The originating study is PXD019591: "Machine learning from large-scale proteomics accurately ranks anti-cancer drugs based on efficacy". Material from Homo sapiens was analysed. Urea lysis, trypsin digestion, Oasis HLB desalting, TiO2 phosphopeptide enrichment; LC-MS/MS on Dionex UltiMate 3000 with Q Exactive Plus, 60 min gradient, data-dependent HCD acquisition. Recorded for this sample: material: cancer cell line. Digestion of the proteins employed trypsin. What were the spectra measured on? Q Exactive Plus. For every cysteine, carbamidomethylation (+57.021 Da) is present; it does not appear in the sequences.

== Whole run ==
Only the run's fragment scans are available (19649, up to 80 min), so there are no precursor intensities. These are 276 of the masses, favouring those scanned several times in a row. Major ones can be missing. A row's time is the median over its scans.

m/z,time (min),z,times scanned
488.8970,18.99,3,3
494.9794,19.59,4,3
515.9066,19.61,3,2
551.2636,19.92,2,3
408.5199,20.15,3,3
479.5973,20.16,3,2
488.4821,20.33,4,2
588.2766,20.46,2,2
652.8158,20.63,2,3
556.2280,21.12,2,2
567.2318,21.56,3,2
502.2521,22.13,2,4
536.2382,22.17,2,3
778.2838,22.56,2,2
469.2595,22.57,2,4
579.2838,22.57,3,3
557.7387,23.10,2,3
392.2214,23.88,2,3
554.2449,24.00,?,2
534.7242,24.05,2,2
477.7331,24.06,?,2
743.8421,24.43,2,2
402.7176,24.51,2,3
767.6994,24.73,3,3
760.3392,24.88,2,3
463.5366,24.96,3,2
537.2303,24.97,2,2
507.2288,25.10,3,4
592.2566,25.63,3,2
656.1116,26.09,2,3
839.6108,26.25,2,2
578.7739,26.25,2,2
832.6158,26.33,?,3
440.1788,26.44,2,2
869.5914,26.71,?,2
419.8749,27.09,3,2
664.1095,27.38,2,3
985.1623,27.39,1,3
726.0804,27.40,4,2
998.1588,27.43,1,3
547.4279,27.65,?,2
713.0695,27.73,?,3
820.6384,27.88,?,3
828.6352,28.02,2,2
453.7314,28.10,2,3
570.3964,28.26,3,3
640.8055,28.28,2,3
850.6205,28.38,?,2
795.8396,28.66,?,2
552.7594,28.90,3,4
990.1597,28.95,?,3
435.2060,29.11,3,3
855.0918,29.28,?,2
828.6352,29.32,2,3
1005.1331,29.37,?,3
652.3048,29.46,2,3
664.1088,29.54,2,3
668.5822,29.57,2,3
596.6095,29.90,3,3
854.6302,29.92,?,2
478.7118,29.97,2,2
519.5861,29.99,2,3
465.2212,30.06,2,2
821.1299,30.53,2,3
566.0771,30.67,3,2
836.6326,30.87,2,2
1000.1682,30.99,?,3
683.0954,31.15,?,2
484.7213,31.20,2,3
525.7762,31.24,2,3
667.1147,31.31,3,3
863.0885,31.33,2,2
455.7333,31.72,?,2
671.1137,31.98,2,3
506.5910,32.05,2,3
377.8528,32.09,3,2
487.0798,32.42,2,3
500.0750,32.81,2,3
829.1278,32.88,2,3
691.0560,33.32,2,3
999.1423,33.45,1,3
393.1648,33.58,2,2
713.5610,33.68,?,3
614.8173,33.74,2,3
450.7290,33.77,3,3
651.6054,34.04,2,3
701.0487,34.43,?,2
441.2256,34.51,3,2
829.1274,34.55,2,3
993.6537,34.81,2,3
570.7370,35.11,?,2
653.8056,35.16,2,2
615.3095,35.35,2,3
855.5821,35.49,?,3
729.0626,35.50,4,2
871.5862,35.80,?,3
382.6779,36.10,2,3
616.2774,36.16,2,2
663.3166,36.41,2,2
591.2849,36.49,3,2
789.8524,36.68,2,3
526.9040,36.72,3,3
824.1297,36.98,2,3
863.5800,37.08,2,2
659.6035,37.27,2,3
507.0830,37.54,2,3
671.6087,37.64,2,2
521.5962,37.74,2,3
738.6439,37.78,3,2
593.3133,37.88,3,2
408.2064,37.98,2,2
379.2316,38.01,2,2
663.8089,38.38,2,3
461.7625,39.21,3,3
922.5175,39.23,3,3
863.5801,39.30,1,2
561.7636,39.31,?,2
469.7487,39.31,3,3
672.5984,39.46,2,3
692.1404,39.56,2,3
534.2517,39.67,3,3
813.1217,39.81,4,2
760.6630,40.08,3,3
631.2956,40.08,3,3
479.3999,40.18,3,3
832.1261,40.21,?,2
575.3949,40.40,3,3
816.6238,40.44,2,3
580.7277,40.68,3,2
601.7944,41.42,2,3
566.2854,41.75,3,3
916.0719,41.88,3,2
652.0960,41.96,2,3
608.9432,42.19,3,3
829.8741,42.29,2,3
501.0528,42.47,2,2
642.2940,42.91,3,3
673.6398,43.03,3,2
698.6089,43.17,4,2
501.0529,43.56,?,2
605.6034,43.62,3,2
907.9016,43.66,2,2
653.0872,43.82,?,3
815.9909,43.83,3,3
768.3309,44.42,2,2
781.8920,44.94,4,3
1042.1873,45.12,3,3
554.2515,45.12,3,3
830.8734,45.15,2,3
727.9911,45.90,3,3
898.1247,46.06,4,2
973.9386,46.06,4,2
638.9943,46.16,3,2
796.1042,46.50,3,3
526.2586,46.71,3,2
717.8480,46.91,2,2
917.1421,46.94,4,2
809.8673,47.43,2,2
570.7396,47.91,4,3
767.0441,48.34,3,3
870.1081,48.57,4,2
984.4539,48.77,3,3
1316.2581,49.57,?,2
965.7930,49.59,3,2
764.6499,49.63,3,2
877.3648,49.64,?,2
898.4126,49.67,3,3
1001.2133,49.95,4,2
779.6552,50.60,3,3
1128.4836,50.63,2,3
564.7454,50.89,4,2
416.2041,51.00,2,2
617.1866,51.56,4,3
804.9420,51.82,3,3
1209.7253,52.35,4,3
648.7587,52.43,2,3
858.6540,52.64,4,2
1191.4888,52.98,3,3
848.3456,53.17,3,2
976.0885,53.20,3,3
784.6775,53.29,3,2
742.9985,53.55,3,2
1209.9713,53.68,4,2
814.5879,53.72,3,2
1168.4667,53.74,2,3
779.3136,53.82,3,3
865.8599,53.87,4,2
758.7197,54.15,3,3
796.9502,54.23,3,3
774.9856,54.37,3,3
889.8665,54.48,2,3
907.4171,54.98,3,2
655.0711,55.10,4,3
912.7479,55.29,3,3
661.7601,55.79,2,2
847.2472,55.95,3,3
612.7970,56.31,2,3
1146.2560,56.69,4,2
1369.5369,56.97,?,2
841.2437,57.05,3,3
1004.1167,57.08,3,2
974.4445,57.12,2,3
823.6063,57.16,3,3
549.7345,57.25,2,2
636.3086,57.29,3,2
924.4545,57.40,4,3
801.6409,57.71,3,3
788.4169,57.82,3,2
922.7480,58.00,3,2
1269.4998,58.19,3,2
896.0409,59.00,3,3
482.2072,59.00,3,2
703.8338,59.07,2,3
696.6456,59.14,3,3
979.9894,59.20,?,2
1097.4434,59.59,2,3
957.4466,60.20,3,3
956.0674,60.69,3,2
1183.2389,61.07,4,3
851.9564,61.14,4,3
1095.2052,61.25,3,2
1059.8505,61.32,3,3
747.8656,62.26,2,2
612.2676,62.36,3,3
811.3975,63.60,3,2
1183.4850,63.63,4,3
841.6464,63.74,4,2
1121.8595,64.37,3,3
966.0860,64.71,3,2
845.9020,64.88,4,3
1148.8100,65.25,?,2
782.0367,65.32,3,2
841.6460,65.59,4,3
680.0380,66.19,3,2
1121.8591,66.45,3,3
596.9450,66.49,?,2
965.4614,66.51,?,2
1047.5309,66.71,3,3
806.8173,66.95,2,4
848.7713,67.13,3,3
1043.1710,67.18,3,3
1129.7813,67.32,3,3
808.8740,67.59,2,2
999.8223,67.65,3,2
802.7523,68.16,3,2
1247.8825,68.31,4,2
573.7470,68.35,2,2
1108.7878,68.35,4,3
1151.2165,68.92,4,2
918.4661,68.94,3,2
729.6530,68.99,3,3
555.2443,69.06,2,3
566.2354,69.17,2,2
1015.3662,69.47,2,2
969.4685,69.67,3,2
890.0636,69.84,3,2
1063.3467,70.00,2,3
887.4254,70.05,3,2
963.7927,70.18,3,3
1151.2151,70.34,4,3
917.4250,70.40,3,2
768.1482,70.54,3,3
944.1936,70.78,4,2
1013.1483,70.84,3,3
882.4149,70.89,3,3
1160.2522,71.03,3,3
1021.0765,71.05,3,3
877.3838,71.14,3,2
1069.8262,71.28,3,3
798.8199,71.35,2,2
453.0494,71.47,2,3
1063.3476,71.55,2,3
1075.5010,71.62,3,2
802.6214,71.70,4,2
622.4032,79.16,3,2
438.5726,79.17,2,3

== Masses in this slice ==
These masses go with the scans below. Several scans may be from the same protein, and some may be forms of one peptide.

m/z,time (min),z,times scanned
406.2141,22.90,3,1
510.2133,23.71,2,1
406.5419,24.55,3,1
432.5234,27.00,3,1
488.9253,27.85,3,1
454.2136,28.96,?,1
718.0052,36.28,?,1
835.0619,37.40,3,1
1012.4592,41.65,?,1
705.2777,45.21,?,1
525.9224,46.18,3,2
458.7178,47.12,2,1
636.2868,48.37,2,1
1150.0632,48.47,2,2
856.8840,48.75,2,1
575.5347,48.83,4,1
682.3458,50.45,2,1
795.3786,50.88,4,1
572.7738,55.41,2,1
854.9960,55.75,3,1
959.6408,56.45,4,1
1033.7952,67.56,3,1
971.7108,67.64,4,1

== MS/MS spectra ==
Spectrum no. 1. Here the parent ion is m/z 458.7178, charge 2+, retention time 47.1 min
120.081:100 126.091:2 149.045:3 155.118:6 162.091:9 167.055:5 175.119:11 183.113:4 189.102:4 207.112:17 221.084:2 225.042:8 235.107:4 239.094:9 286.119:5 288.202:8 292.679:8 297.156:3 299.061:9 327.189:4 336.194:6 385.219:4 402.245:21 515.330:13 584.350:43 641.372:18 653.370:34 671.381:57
Matched peaks: 175.119 y1 | 288.202 y2 | 402.245 y3 | 515.330 y4 | 235.107 b2 | 385.219 y3-NH3 | 584.350 y5-H3PO4 | 292.679 y5-H3PO4^2 | 671.381 y6-H3PO4 | 336.194 y6-H3PO4^2 | 207.112 a2 | 120.081 immonium F
Candidates:
1) FSS[Phospho]LNLR [99%]

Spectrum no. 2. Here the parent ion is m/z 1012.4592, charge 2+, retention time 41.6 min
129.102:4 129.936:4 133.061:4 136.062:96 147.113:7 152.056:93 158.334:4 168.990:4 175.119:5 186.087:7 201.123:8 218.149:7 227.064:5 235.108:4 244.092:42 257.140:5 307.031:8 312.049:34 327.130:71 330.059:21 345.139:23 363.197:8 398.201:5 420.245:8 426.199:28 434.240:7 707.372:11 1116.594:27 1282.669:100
Matched peaks: 175.119 y1 | 363.197 y3 | 434.240 y4 | 707.372 y7 | 1116.594 y11 | 186.087 b2 | 1282.669 y13-H3PO4 | 327.130 int(SQE-H2O) | 345.139 int(SQE)
Candidates:
1) ANNSQEPS[Phospho]PQLASSVASTR [85%]
2) none of these [15%]

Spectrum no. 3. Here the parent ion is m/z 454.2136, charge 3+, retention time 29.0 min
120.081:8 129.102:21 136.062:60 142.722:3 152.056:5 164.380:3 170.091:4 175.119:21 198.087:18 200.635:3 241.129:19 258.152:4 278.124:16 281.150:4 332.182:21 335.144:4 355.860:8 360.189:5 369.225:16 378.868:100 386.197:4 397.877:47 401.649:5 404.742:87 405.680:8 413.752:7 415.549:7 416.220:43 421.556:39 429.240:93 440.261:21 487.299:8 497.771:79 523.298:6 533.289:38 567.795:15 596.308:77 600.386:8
Matched peaks: 175.119 y1 | 416.220 y4 | 429.240 y7^2 | 497.771 y8^2 | 533.289 y9^2 | 355.860 y9^3 | 567.795 y10-H3PO4^2 | 596.308 y11-H3PO4^2 | 198.087 b3-H3PO4 | 421.556 precursor-H3PO4^3
Candidates:
1) AGS[Phospho]AHVWRPGSR [99%]

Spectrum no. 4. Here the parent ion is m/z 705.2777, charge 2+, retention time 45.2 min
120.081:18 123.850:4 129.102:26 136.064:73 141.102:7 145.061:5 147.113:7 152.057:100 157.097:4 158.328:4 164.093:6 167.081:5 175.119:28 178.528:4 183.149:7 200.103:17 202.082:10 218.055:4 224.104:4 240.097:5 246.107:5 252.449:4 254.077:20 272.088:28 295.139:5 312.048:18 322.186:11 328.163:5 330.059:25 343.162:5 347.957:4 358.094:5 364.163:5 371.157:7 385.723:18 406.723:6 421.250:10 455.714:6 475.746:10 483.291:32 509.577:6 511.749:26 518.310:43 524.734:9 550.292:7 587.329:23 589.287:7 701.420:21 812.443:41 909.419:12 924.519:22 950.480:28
Matched peaks: 175.119 y1 | 322.186 y2 | 421.250 y3 | 518.310 y4 | 455.714 y7^2 | 145.061 b2 | 246.107 b3 | 587.329 y5-H3PO4 | 812.443 y7-H3PO4 | 406.723 y7-H3PO4^2 | 120.081 immonium F
Candidates:
1) SGTSS[Phospho]PQS[Phospho]PVFR [75%]
2) SGTS[Phospho]SPQS[Phospho]PVFR [20%]

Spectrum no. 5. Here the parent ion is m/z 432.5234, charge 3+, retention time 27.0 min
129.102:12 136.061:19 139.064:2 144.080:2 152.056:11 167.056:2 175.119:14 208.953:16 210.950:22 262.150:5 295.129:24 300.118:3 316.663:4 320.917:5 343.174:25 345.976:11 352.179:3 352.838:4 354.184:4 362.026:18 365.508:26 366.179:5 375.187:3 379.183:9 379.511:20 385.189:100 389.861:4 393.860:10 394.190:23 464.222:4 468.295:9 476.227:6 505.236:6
Matched peaks: none
Candidates: none found

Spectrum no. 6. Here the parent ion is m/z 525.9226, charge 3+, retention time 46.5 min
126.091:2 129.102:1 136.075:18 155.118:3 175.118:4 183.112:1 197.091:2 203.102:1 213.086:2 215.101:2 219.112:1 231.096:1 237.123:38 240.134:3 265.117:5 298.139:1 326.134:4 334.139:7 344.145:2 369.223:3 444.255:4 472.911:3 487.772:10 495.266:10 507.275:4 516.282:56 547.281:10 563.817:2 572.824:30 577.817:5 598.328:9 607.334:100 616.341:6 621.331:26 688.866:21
Matched peaks: 175.118 y1 | 547.281 y5 | 444.255 y8^2 | 487.772 y9^2 | 516.282 y10^2 | 572.824 y11^2 | 265.117 b2 | 507.275 y10-H2O^2 | 563.817 y11-H2O^2 | 607.334 y12-H3PO4^2 | 688.866 y13-H3PO4^2 | 334.139 b3-H3PO4 | 237.123 a2 | 136.075 immonium Y
Candidates:
1) TYS[Phospho]LGSALRPSTSR [99%]

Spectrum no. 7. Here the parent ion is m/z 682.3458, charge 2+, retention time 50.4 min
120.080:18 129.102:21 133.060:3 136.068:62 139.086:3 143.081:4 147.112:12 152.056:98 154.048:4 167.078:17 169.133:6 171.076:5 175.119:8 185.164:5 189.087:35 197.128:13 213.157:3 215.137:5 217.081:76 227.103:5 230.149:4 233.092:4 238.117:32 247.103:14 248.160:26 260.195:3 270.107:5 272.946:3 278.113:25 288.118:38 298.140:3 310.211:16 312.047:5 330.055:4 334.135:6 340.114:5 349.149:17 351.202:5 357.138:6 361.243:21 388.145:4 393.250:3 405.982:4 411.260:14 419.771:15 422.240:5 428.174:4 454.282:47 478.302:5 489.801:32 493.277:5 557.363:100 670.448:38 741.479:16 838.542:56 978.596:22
Matched peaks: 147.112 y1 | 248.160 y2 | 361.243 y3 | 557.363 y5 | 670.448 y6 | 741.479 y7 | 838.542 y8 | 419.771 y8^2 | 217.081 b2 | 288.118 b3 | 129.102 y1-H2O | 230.149 y2-H2O | 411.260 y8-NH3^2 | 454.282 y9-H3PO4^2 | 978.596 y10-H3PO4 | 489.801 y10-H3PO4^2 | 270.107 b3-H2O | 428.174 b5-H3PO4 | 189.087 a2 | 143.081 int(AA) | 169.133 int(PV-CO) | 185.164 int(VI-CO) | 197.128 int(PV) | 213.157 int(VI) | 215.137 int(IT) | 310.211 int(LPV) | 478.302 int(PALPV)
Candidates:
1) SEAAS[Phospho]PALPVITK [99%]

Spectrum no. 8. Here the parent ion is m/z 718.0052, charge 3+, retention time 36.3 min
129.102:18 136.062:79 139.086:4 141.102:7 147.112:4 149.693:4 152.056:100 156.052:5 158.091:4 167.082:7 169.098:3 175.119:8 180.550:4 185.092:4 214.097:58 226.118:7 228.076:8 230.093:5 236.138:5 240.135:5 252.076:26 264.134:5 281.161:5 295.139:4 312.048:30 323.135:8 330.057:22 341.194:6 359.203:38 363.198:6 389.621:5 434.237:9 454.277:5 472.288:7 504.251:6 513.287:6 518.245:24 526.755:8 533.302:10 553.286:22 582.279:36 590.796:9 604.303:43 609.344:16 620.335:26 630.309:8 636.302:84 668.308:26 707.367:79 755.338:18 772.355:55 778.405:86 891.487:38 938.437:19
Against scan 2, this peptide measures about 128.09 Da heavier. Shared peaks include scan 2's y1, y3, y4 and y7.
Matched peaks: 175.119 y1 | 363.198 y3 | 434.237 y4 | 533.302 y5 | 620.335 y6 | 707.367 y7 | 778.405 y8 | 891.487 y9 | 772.355 b7 | 158.091 y1-NH3 | 938.437 b9-H3PO4 | 518.245 b10-H3PO4^2 | 582.279 b11-H3PO4^2
Candidates:
1) KANNSQEPS[Phospho]PQLASSVASTR [99%]

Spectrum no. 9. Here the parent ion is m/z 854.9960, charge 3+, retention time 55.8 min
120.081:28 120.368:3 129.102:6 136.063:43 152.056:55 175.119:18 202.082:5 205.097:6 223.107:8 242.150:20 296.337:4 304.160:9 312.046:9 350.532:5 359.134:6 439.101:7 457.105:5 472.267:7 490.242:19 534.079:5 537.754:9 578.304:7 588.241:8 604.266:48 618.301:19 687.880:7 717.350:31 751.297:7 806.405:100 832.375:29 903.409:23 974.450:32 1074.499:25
Matched peaks: none
Candidates: not identified

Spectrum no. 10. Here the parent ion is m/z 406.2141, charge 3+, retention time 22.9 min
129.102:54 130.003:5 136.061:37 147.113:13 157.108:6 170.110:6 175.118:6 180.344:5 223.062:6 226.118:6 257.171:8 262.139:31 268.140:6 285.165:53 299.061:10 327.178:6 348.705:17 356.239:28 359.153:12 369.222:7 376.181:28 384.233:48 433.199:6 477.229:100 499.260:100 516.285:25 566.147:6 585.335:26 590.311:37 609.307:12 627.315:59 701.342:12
Matched peaks: 147.113 y1 | 262.139 y2 | 376.181 y3 | 477.229 y4 | 590.311 y5 | 285.165 b2 | 384.233 b3 | 499.260 b4 | 627.315 b5 | 129.102 y1-H2O | 359.153 y3-NH3 | 701.342 y6-NH3 | 268.140 b2-NH3 | 609.307 b5-H2O | 257.171 a2 | 356.239 a3
Candidates:
1) RQVDQLTNDK [99%]

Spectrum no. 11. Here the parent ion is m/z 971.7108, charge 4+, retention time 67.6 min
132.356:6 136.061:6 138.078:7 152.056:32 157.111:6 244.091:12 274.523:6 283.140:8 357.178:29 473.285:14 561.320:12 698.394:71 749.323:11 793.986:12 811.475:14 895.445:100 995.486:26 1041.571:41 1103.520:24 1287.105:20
Matched peaks: 473.285 y5 | 698.394 y7 | 811.475 y8 | 1041.571 y10 | 895.445 y17^2 | 995.486 y19^2 | 1103.520 y21^2 | 357.178 b3 | 244.091 int(QD)
Candidates:
1) LQDIS[Phospho]ELLATGAGLSESEAEPDGDHNITELPQAVAGR [25%]
2) LQDISELLATGAGLS[Phospho]ESEAEPDGDHNITELPQAVAGR [15%]
3) LQDISELLAT[Phospho]GAGLSESEAEPDGDHNITELPQAVAGR [15%]
4) none of these [45%]

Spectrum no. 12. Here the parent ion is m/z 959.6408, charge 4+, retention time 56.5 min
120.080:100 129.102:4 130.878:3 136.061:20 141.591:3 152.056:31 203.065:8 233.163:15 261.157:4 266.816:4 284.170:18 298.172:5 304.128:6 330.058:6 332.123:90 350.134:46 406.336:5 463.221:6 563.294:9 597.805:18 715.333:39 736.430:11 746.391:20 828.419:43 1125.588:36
Matched peaks: 284.170 y2 | 715.333 y6 | 828.419 y7 | 1125.588 y10 | 563.294 y10^2 | 203.065 b2 | 350.134 b3 | 463.221 b4 | 129.102 y1-H2O | 597.805 y11-H3PO4^2 | 746.391 y14-H3PO4^2 | 332.123 b3-H2O | 233.163 int(FI-CO) | 261.157 int(FI) | 120.080 immonium F
Candidates:
1) DSFIENS[Phospho]S[Phospho]SNCTSGSSKPNSPSIS[Phospho]PSILSNTEHK [30%]
2) DSFIENS[Phospho]SS[Phospho]NCTSGSSKPNSPSIS[Phospho]PSILSNTEHK [30%]
3) DSFIENSS[Phospho]S[Phospho]NCTSGSSKPNSPSIS[Phospho]PSILSNTEHK [30%]

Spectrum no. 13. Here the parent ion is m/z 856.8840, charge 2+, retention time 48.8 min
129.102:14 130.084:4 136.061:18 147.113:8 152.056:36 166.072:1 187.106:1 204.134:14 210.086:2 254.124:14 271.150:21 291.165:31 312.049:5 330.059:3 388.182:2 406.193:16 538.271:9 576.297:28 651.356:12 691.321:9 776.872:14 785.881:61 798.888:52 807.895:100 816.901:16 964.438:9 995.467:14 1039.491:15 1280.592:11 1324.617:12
Matched peaks: 147.113 y1 | 204.134 y2 | 291.165 y3 | 406.193 y4 | 576.297 y6 | 691.321 y7 | 964.438 y9 | 271.150 b2 | 129.102 y1-H2O | 130.084 y1-NH3 | 187.106 y2-NH3 | 388.182 y4-H2O | 254.124 b2-NH3 | 538.271 b5-H3PO4 | 651.356 b6-H3PO4 | 1039.491 b9-H3PO4 | 1324.617 b12-H3PO4 | 807.895 precursor-H3PO4^2
Candidates:
1) NRPTS[Phospho]ISWDGLDSGK [70%]
2) NRPT[Phospho]SISWDGLDSGK [25%]

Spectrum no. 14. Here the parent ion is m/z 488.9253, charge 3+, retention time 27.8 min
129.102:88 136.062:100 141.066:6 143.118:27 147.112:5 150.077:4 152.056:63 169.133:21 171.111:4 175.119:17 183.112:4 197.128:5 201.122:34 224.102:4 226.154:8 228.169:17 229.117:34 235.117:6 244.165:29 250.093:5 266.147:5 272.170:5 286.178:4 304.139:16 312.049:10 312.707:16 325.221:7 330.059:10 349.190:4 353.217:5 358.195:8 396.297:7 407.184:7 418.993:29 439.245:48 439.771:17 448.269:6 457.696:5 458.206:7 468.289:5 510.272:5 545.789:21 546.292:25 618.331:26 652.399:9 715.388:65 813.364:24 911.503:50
Matched peaks: 147.112 y1 | 244.165 y2 | 813.364 y7 | 407.184 y7^2 | 229.117 b2 | 652.399 b6 | 129.102 y1-H2O | 226.154 y2-H2O | 618.331 y6-H3PO4 | 715.388 y7-H3PO4 | 358.195 y7-H3PO4^2 | 911.503 y9-H3PO4 | 201.122 a2 | 325.221 int(VKP)
Candidates:
1) VEVKPVPAS[Phospho]PHPK [99%]

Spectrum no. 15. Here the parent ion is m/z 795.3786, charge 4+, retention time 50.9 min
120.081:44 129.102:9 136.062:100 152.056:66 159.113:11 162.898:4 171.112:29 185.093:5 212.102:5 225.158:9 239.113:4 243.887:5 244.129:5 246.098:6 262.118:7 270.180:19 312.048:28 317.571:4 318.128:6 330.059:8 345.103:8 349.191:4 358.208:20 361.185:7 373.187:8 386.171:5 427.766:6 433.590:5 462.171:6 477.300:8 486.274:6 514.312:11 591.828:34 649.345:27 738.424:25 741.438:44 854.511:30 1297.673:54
Matched peaks: 358.208 y3 | 514.312 y4 | 741.438 y6 | 854.511 y7 | 427.766 y7^2 | 477.300 y8^2 | 591.828 y11^2 | 1297.673 y12 | 649.345 y12^2 | 171.112 b2 | 270.180 b3 | 129.102 y1-H2O | 244.129 y2-NH3 | 212.102 int(PN) | 262.118 int(FN) | 345.103 int(N[Deamidated]GGD) | 361.185 int(VFN) | 120.081 immonium F
Candidates:
1) IGVFNT[Phospho]SGGSHSGQNSGTLN[Deamidated]GGDVINLRPNK [90%]

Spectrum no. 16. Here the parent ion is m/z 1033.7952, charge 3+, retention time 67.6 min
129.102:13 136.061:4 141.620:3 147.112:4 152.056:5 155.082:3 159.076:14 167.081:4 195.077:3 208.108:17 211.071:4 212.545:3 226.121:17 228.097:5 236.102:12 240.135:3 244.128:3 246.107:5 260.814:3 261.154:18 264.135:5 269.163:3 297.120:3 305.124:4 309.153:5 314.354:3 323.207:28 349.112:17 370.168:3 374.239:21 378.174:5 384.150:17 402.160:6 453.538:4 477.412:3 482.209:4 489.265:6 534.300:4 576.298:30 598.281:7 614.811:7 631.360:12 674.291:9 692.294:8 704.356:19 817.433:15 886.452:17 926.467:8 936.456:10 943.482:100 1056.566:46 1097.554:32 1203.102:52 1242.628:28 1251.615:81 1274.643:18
Matched peaks: 147.112 y1 | 261.154 y2 | 374.239 y3 | 489.265 y4 | 576.298 y5 | 704.356 y6 | 817.433 y7 | 159.076 b2 | 246.107 b3 | 129.102 y1-H2O | 244.128 y2-NH3 | 886.452 y8-H3PO4 | 943.482 y9-H3PO4 | 1056.566 y10-H3PO4 | 1274.643 y12-H3PO4 | 936.456 y18-H3PO4^2 | 1097.554 y21-H3PO4^2 | 1203.102 y24-H3PO4^2 | 228.097 b3-H2O | 402.160 b5-H3PO4 | 155.082 int(PG) | 309.153 int(PPGG) | 323.207 int(PPK) | 370.168 int(PGSQ) | 534.300 int(PGGPPK) | 598.281 int(PGSQLD)
Candidates:
1) TGSSS[Phospho]PPGGPPKPGSQLDSMLGS[Phospho]LQSDLNK [75%]
2) TGSS[Phospho]SPPGGPPKPGSQLDSMLGS[Phospho]LQSDLNK [15%]

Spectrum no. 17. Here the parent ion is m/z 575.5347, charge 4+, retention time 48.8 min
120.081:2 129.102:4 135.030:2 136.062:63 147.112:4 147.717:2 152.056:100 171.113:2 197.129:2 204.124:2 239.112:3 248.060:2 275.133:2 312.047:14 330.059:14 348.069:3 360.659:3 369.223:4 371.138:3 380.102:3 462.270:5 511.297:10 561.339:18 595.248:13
Matched peaks: 147.112 y1 | 595.248 y5 | 197.129 b2 | 462.270 b5 | 561.339 b6 | 129.102 y1-H2O
Candidates:
1) VPPAPVPCPPPSPGPSAVPSS[Phospho]PK [50%]
2) VPPAPVPCPPPSPGPSAVPS[Phospho]SPK [5%]
3) none of these [45%]

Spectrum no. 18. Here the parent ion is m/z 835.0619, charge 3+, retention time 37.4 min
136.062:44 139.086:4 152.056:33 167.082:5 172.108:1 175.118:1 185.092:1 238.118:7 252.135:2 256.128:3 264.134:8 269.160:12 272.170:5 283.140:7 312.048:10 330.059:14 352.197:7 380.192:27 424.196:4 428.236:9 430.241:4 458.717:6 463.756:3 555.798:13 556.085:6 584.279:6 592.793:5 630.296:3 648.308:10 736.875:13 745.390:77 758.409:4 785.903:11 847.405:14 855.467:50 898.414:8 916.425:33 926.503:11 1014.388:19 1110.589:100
Matched peaks: 175.118 y1 | 272.170 y2 | 172.108 y3^2 | 430.241 y4 | 758.409 y7 | 855.467 y8 | 428.236 y8^2 | 926.503 y9 | 463.756 y9^2 | 1110.589 y11 | 555.798 y11^2 | 745.390 y15^2 | 736.875 y15-NH3^2 | 167.082 b2-H3PO4 | 264.134 b3-H3PO4 | 630.296 b6-H3PO4 | 916.425 b9-H3PO4 | 458.717 b9-H3PO4^2 | 584.279 b12-H3PO4^2 | 648.308 b13-H3PO4^2 | 185.092 int(PS) | 238.118 int(PSA-H2O) | 252.135 int(PPG) | 256.128 int(PSA) | 283.140 int(GQP) | 380.192 int(GQPP) | 424.196 int(QHTG)
Candidates:
1) S[Phospho]PPTQHTGQPPGQPSAPSQLSAPR [85%]
2) SPPT[Phospho]QHTGQPPGQPSAPSQLSAPR [5%]
3) SPPTQHT[Phospho]GQPPGQPSAPSQLSAPR [5%]

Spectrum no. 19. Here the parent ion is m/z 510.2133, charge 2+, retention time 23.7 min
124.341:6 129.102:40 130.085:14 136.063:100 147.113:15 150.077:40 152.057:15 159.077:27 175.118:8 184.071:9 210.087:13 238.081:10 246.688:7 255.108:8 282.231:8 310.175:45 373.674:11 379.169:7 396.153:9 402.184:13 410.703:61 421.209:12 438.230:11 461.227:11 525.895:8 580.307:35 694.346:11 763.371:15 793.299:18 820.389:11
Matched peaks: 147.113 y1 | 310.175 y2 | 438.230 y3 | 580.307 y5 | 694.346 y6 | 159.077 b2 | 129.102 y1-H2O | 130.085 y1-NH3 | 421.209 y3-NH3 | 763.371 y7-H3PO4 | 820.389 y8-H3PO4 | 410.703 y8-H3PO4^2 | 461.227 precursor-H3PO4^2
Candidates:
1) TGS[Phospho]NAAQYK [99%]

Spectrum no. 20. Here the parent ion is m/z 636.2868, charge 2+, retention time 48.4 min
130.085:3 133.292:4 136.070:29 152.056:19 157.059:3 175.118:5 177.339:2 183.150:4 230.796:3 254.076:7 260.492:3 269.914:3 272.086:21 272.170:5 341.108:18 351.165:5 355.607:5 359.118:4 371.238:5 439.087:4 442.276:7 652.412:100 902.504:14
Matched peaks: 175.118 y1 | 371.238 y3 | 442.276 y4 | 652.412 y6 | 902.504 y8 | 157.059 b2-H3PO4 | 272.086 b3-H3PO4 | 359.118 b4-H3PO4 | 439.087 b4-H2O
Candidates:
1) SS[Phospho]DSYPLAPVR [50%]
2) S[Phospho]SDSYPLAPVR [45%]

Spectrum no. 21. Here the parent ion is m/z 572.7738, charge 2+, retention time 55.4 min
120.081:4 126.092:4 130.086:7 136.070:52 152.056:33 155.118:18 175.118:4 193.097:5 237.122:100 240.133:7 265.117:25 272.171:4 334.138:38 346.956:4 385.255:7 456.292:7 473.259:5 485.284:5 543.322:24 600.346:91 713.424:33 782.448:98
Matched peaks: 272.171 y2 | 385.255 y3 | 456.292 y4 | 543.322 y5 | 600.346 y6 | 713.424 y7 | 265.117 b2 | 782.448 y8-H3PO4 | 473.259 y9-H3PO4^2 | 334.138 b3-H3PO4 | 237.122 a2
Candidates:
1) TYS[Phospho]LGSALRP [99%]

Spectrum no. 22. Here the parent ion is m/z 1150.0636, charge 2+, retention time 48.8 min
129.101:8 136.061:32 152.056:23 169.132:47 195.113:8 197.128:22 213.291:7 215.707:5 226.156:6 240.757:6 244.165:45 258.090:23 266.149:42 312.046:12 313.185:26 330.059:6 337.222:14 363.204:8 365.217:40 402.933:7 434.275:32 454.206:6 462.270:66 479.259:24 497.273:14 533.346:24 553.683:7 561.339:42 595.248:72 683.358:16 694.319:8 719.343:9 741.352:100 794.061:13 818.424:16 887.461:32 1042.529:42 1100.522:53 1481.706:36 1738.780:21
Matched peaks: 244.165 y2 | 595.248 y5 | 694.319 y6 | 1481.706 y15 | 741.352 y15^2 | 1738.780 y17 | 1100.522 y22^2 | 197.128 b2 | 365.217 b4 | 462.270 b5 | 561.339 b6 | 818.424 b8 | 129.101 y1-H2O | 226.156 y2-H2O | 313.185 y3-H3PO4 | 497.273 y5-H3PO4 | 169.132 a2 | 337.222 a4 | 434.275 a5 | 533.346 a6 | 195.113 int(PP) | 258.090 int(PC) | 266.149 int(PPA) | 363.204 int(PPAP)
Candidates:
1) VPPAPVPCPPPSPGPSAVPSS[Phospho]PK [90%]

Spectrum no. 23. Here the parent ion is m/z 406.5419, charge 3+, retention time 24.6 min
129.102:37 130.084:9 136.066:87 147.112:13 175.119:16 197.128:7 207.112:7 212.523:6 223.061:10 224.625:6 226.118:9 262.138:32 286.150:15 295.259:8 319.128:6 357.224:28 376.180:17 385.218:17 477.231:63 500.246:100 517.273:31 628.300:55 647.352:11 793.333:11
Against scan 10, the neutral mass is about 0.98 Da heavier. Shared peaks include scan 10's y1, y2, y3 and y4. Shifted by that mass: that scan's b2 to 286.150, b3 to 385.218, b4 to 500.246, b5 to 628.300.
Matched peaks: 147.112 y1 | 262.138 y2 | 376.180 y3 | 477.231 y4 | 286.150 b2 | 385.218 b3 | 500.246 b4 | 628.300 b5 | 129.102 y1-H2O | 130.084 y1-NH3 | 357.224 a3
Candidates:
1) RQ[Deamidated]VDQLTNDK [99%]

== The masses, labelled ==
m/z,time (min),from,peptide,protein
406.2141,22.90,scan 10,RQVDQLTNDK,VIM
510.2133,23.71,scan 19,TGS[Phospho]NAAQYK,AFAP1
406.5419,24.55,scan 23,RQ[Deamidated]VDQLTNDK,VIM
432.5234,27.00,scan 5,unknown,-
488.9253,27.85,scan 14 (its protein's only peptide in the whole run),VEVKPVPAS[Phospho]PHPK,PPRC1 (rests on one peptide)
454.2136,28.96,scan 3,AGS[Phospho]AHVWRPGSR,SPIRE2
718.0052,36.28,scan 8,KANNSQEPS[Phospho]PQLASSVASTR,PDLIM5
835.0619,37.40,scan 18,S[Phospho]PPTQHTGQPPGQPSAPSQLSAPR (site uncertain),ARHGAP17
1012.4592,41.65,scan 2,ANNSQEPS[Phospho]PQLASSVASTR,PDLIM5
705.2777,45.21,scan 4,SGTSS[Phospho]PQS[Phospho]PVFR (site uncertain),AFAP1
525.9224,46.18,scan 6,TYS[Phospho]LGSALRPSTSR,VIM
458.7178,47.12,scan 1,FSS[Phospho]LNLR,VIM
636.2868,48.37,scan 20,SS[Phospho]DSYPLAPVR (site uncertain),ARHGAP29
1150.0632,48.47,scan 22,VPPAPVPCPPPSPGPSAVPSS[Phospho]PK,BAG3
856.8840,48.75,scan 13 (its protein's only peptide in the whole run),NRPTS[Phospho]ISWDGLDSGK (site uncertain),PEBP1 (rests on one peptide)
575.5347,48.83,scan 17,VPPAPVPCPPPSPGPSAVPSS[Phospho]PK (uncertain),"BAG3, if the peptide is right"
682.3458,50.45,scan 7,SEAAS[Phospho]PALPVITK,FOXC2
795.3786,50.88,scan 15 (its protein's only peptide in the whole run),IGVFNT[Phospho]SGGSHSGQNSGTLN[Deamidated]GGDVINLRPNK,RAB23 (rests on one peptide)
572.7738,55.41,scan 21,TYS[Phospho]LGSALRP,VIM
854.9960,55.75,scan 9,unknown,-
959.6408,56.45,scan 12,DSFIENS[Phospho]S[Phospho]SNCTSGSSKPNSPSIS[Phospho]PSILSNTEHK (site uncertain),ATXN2
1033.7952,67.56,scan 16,TGSSS[Phospho]PPGGPPKPGSQLDSMLGS[Phospho]LQSDLNK (site uncertain),PXN
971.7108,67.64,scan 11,LQDIS[Phospho]ELLATGAGLSESEAEPDGDHNITELPQAVAGR (only a guess),"PPAN, if the peptide is right"

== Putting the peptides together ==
- Scans 1, 6, 10, 21 and 23: 4 peptides of Vimentin (VIM, P08670). These scans cover residues 37-50, 159-168 and 418-424 of its 466 residues.
- Scans 2 and 8: 2 peptides of PDZ and LIM domain protein 5 (PDLIM5, Q96HC4). These scans cover residues 305-324 of its 596 residues.
- Scans 4 and 19: 2 peptides of Actin filament-associated protein 1 (AFAP1, Q8N556). These scans cover residues 546-554 and 661-672 of its 730 residues.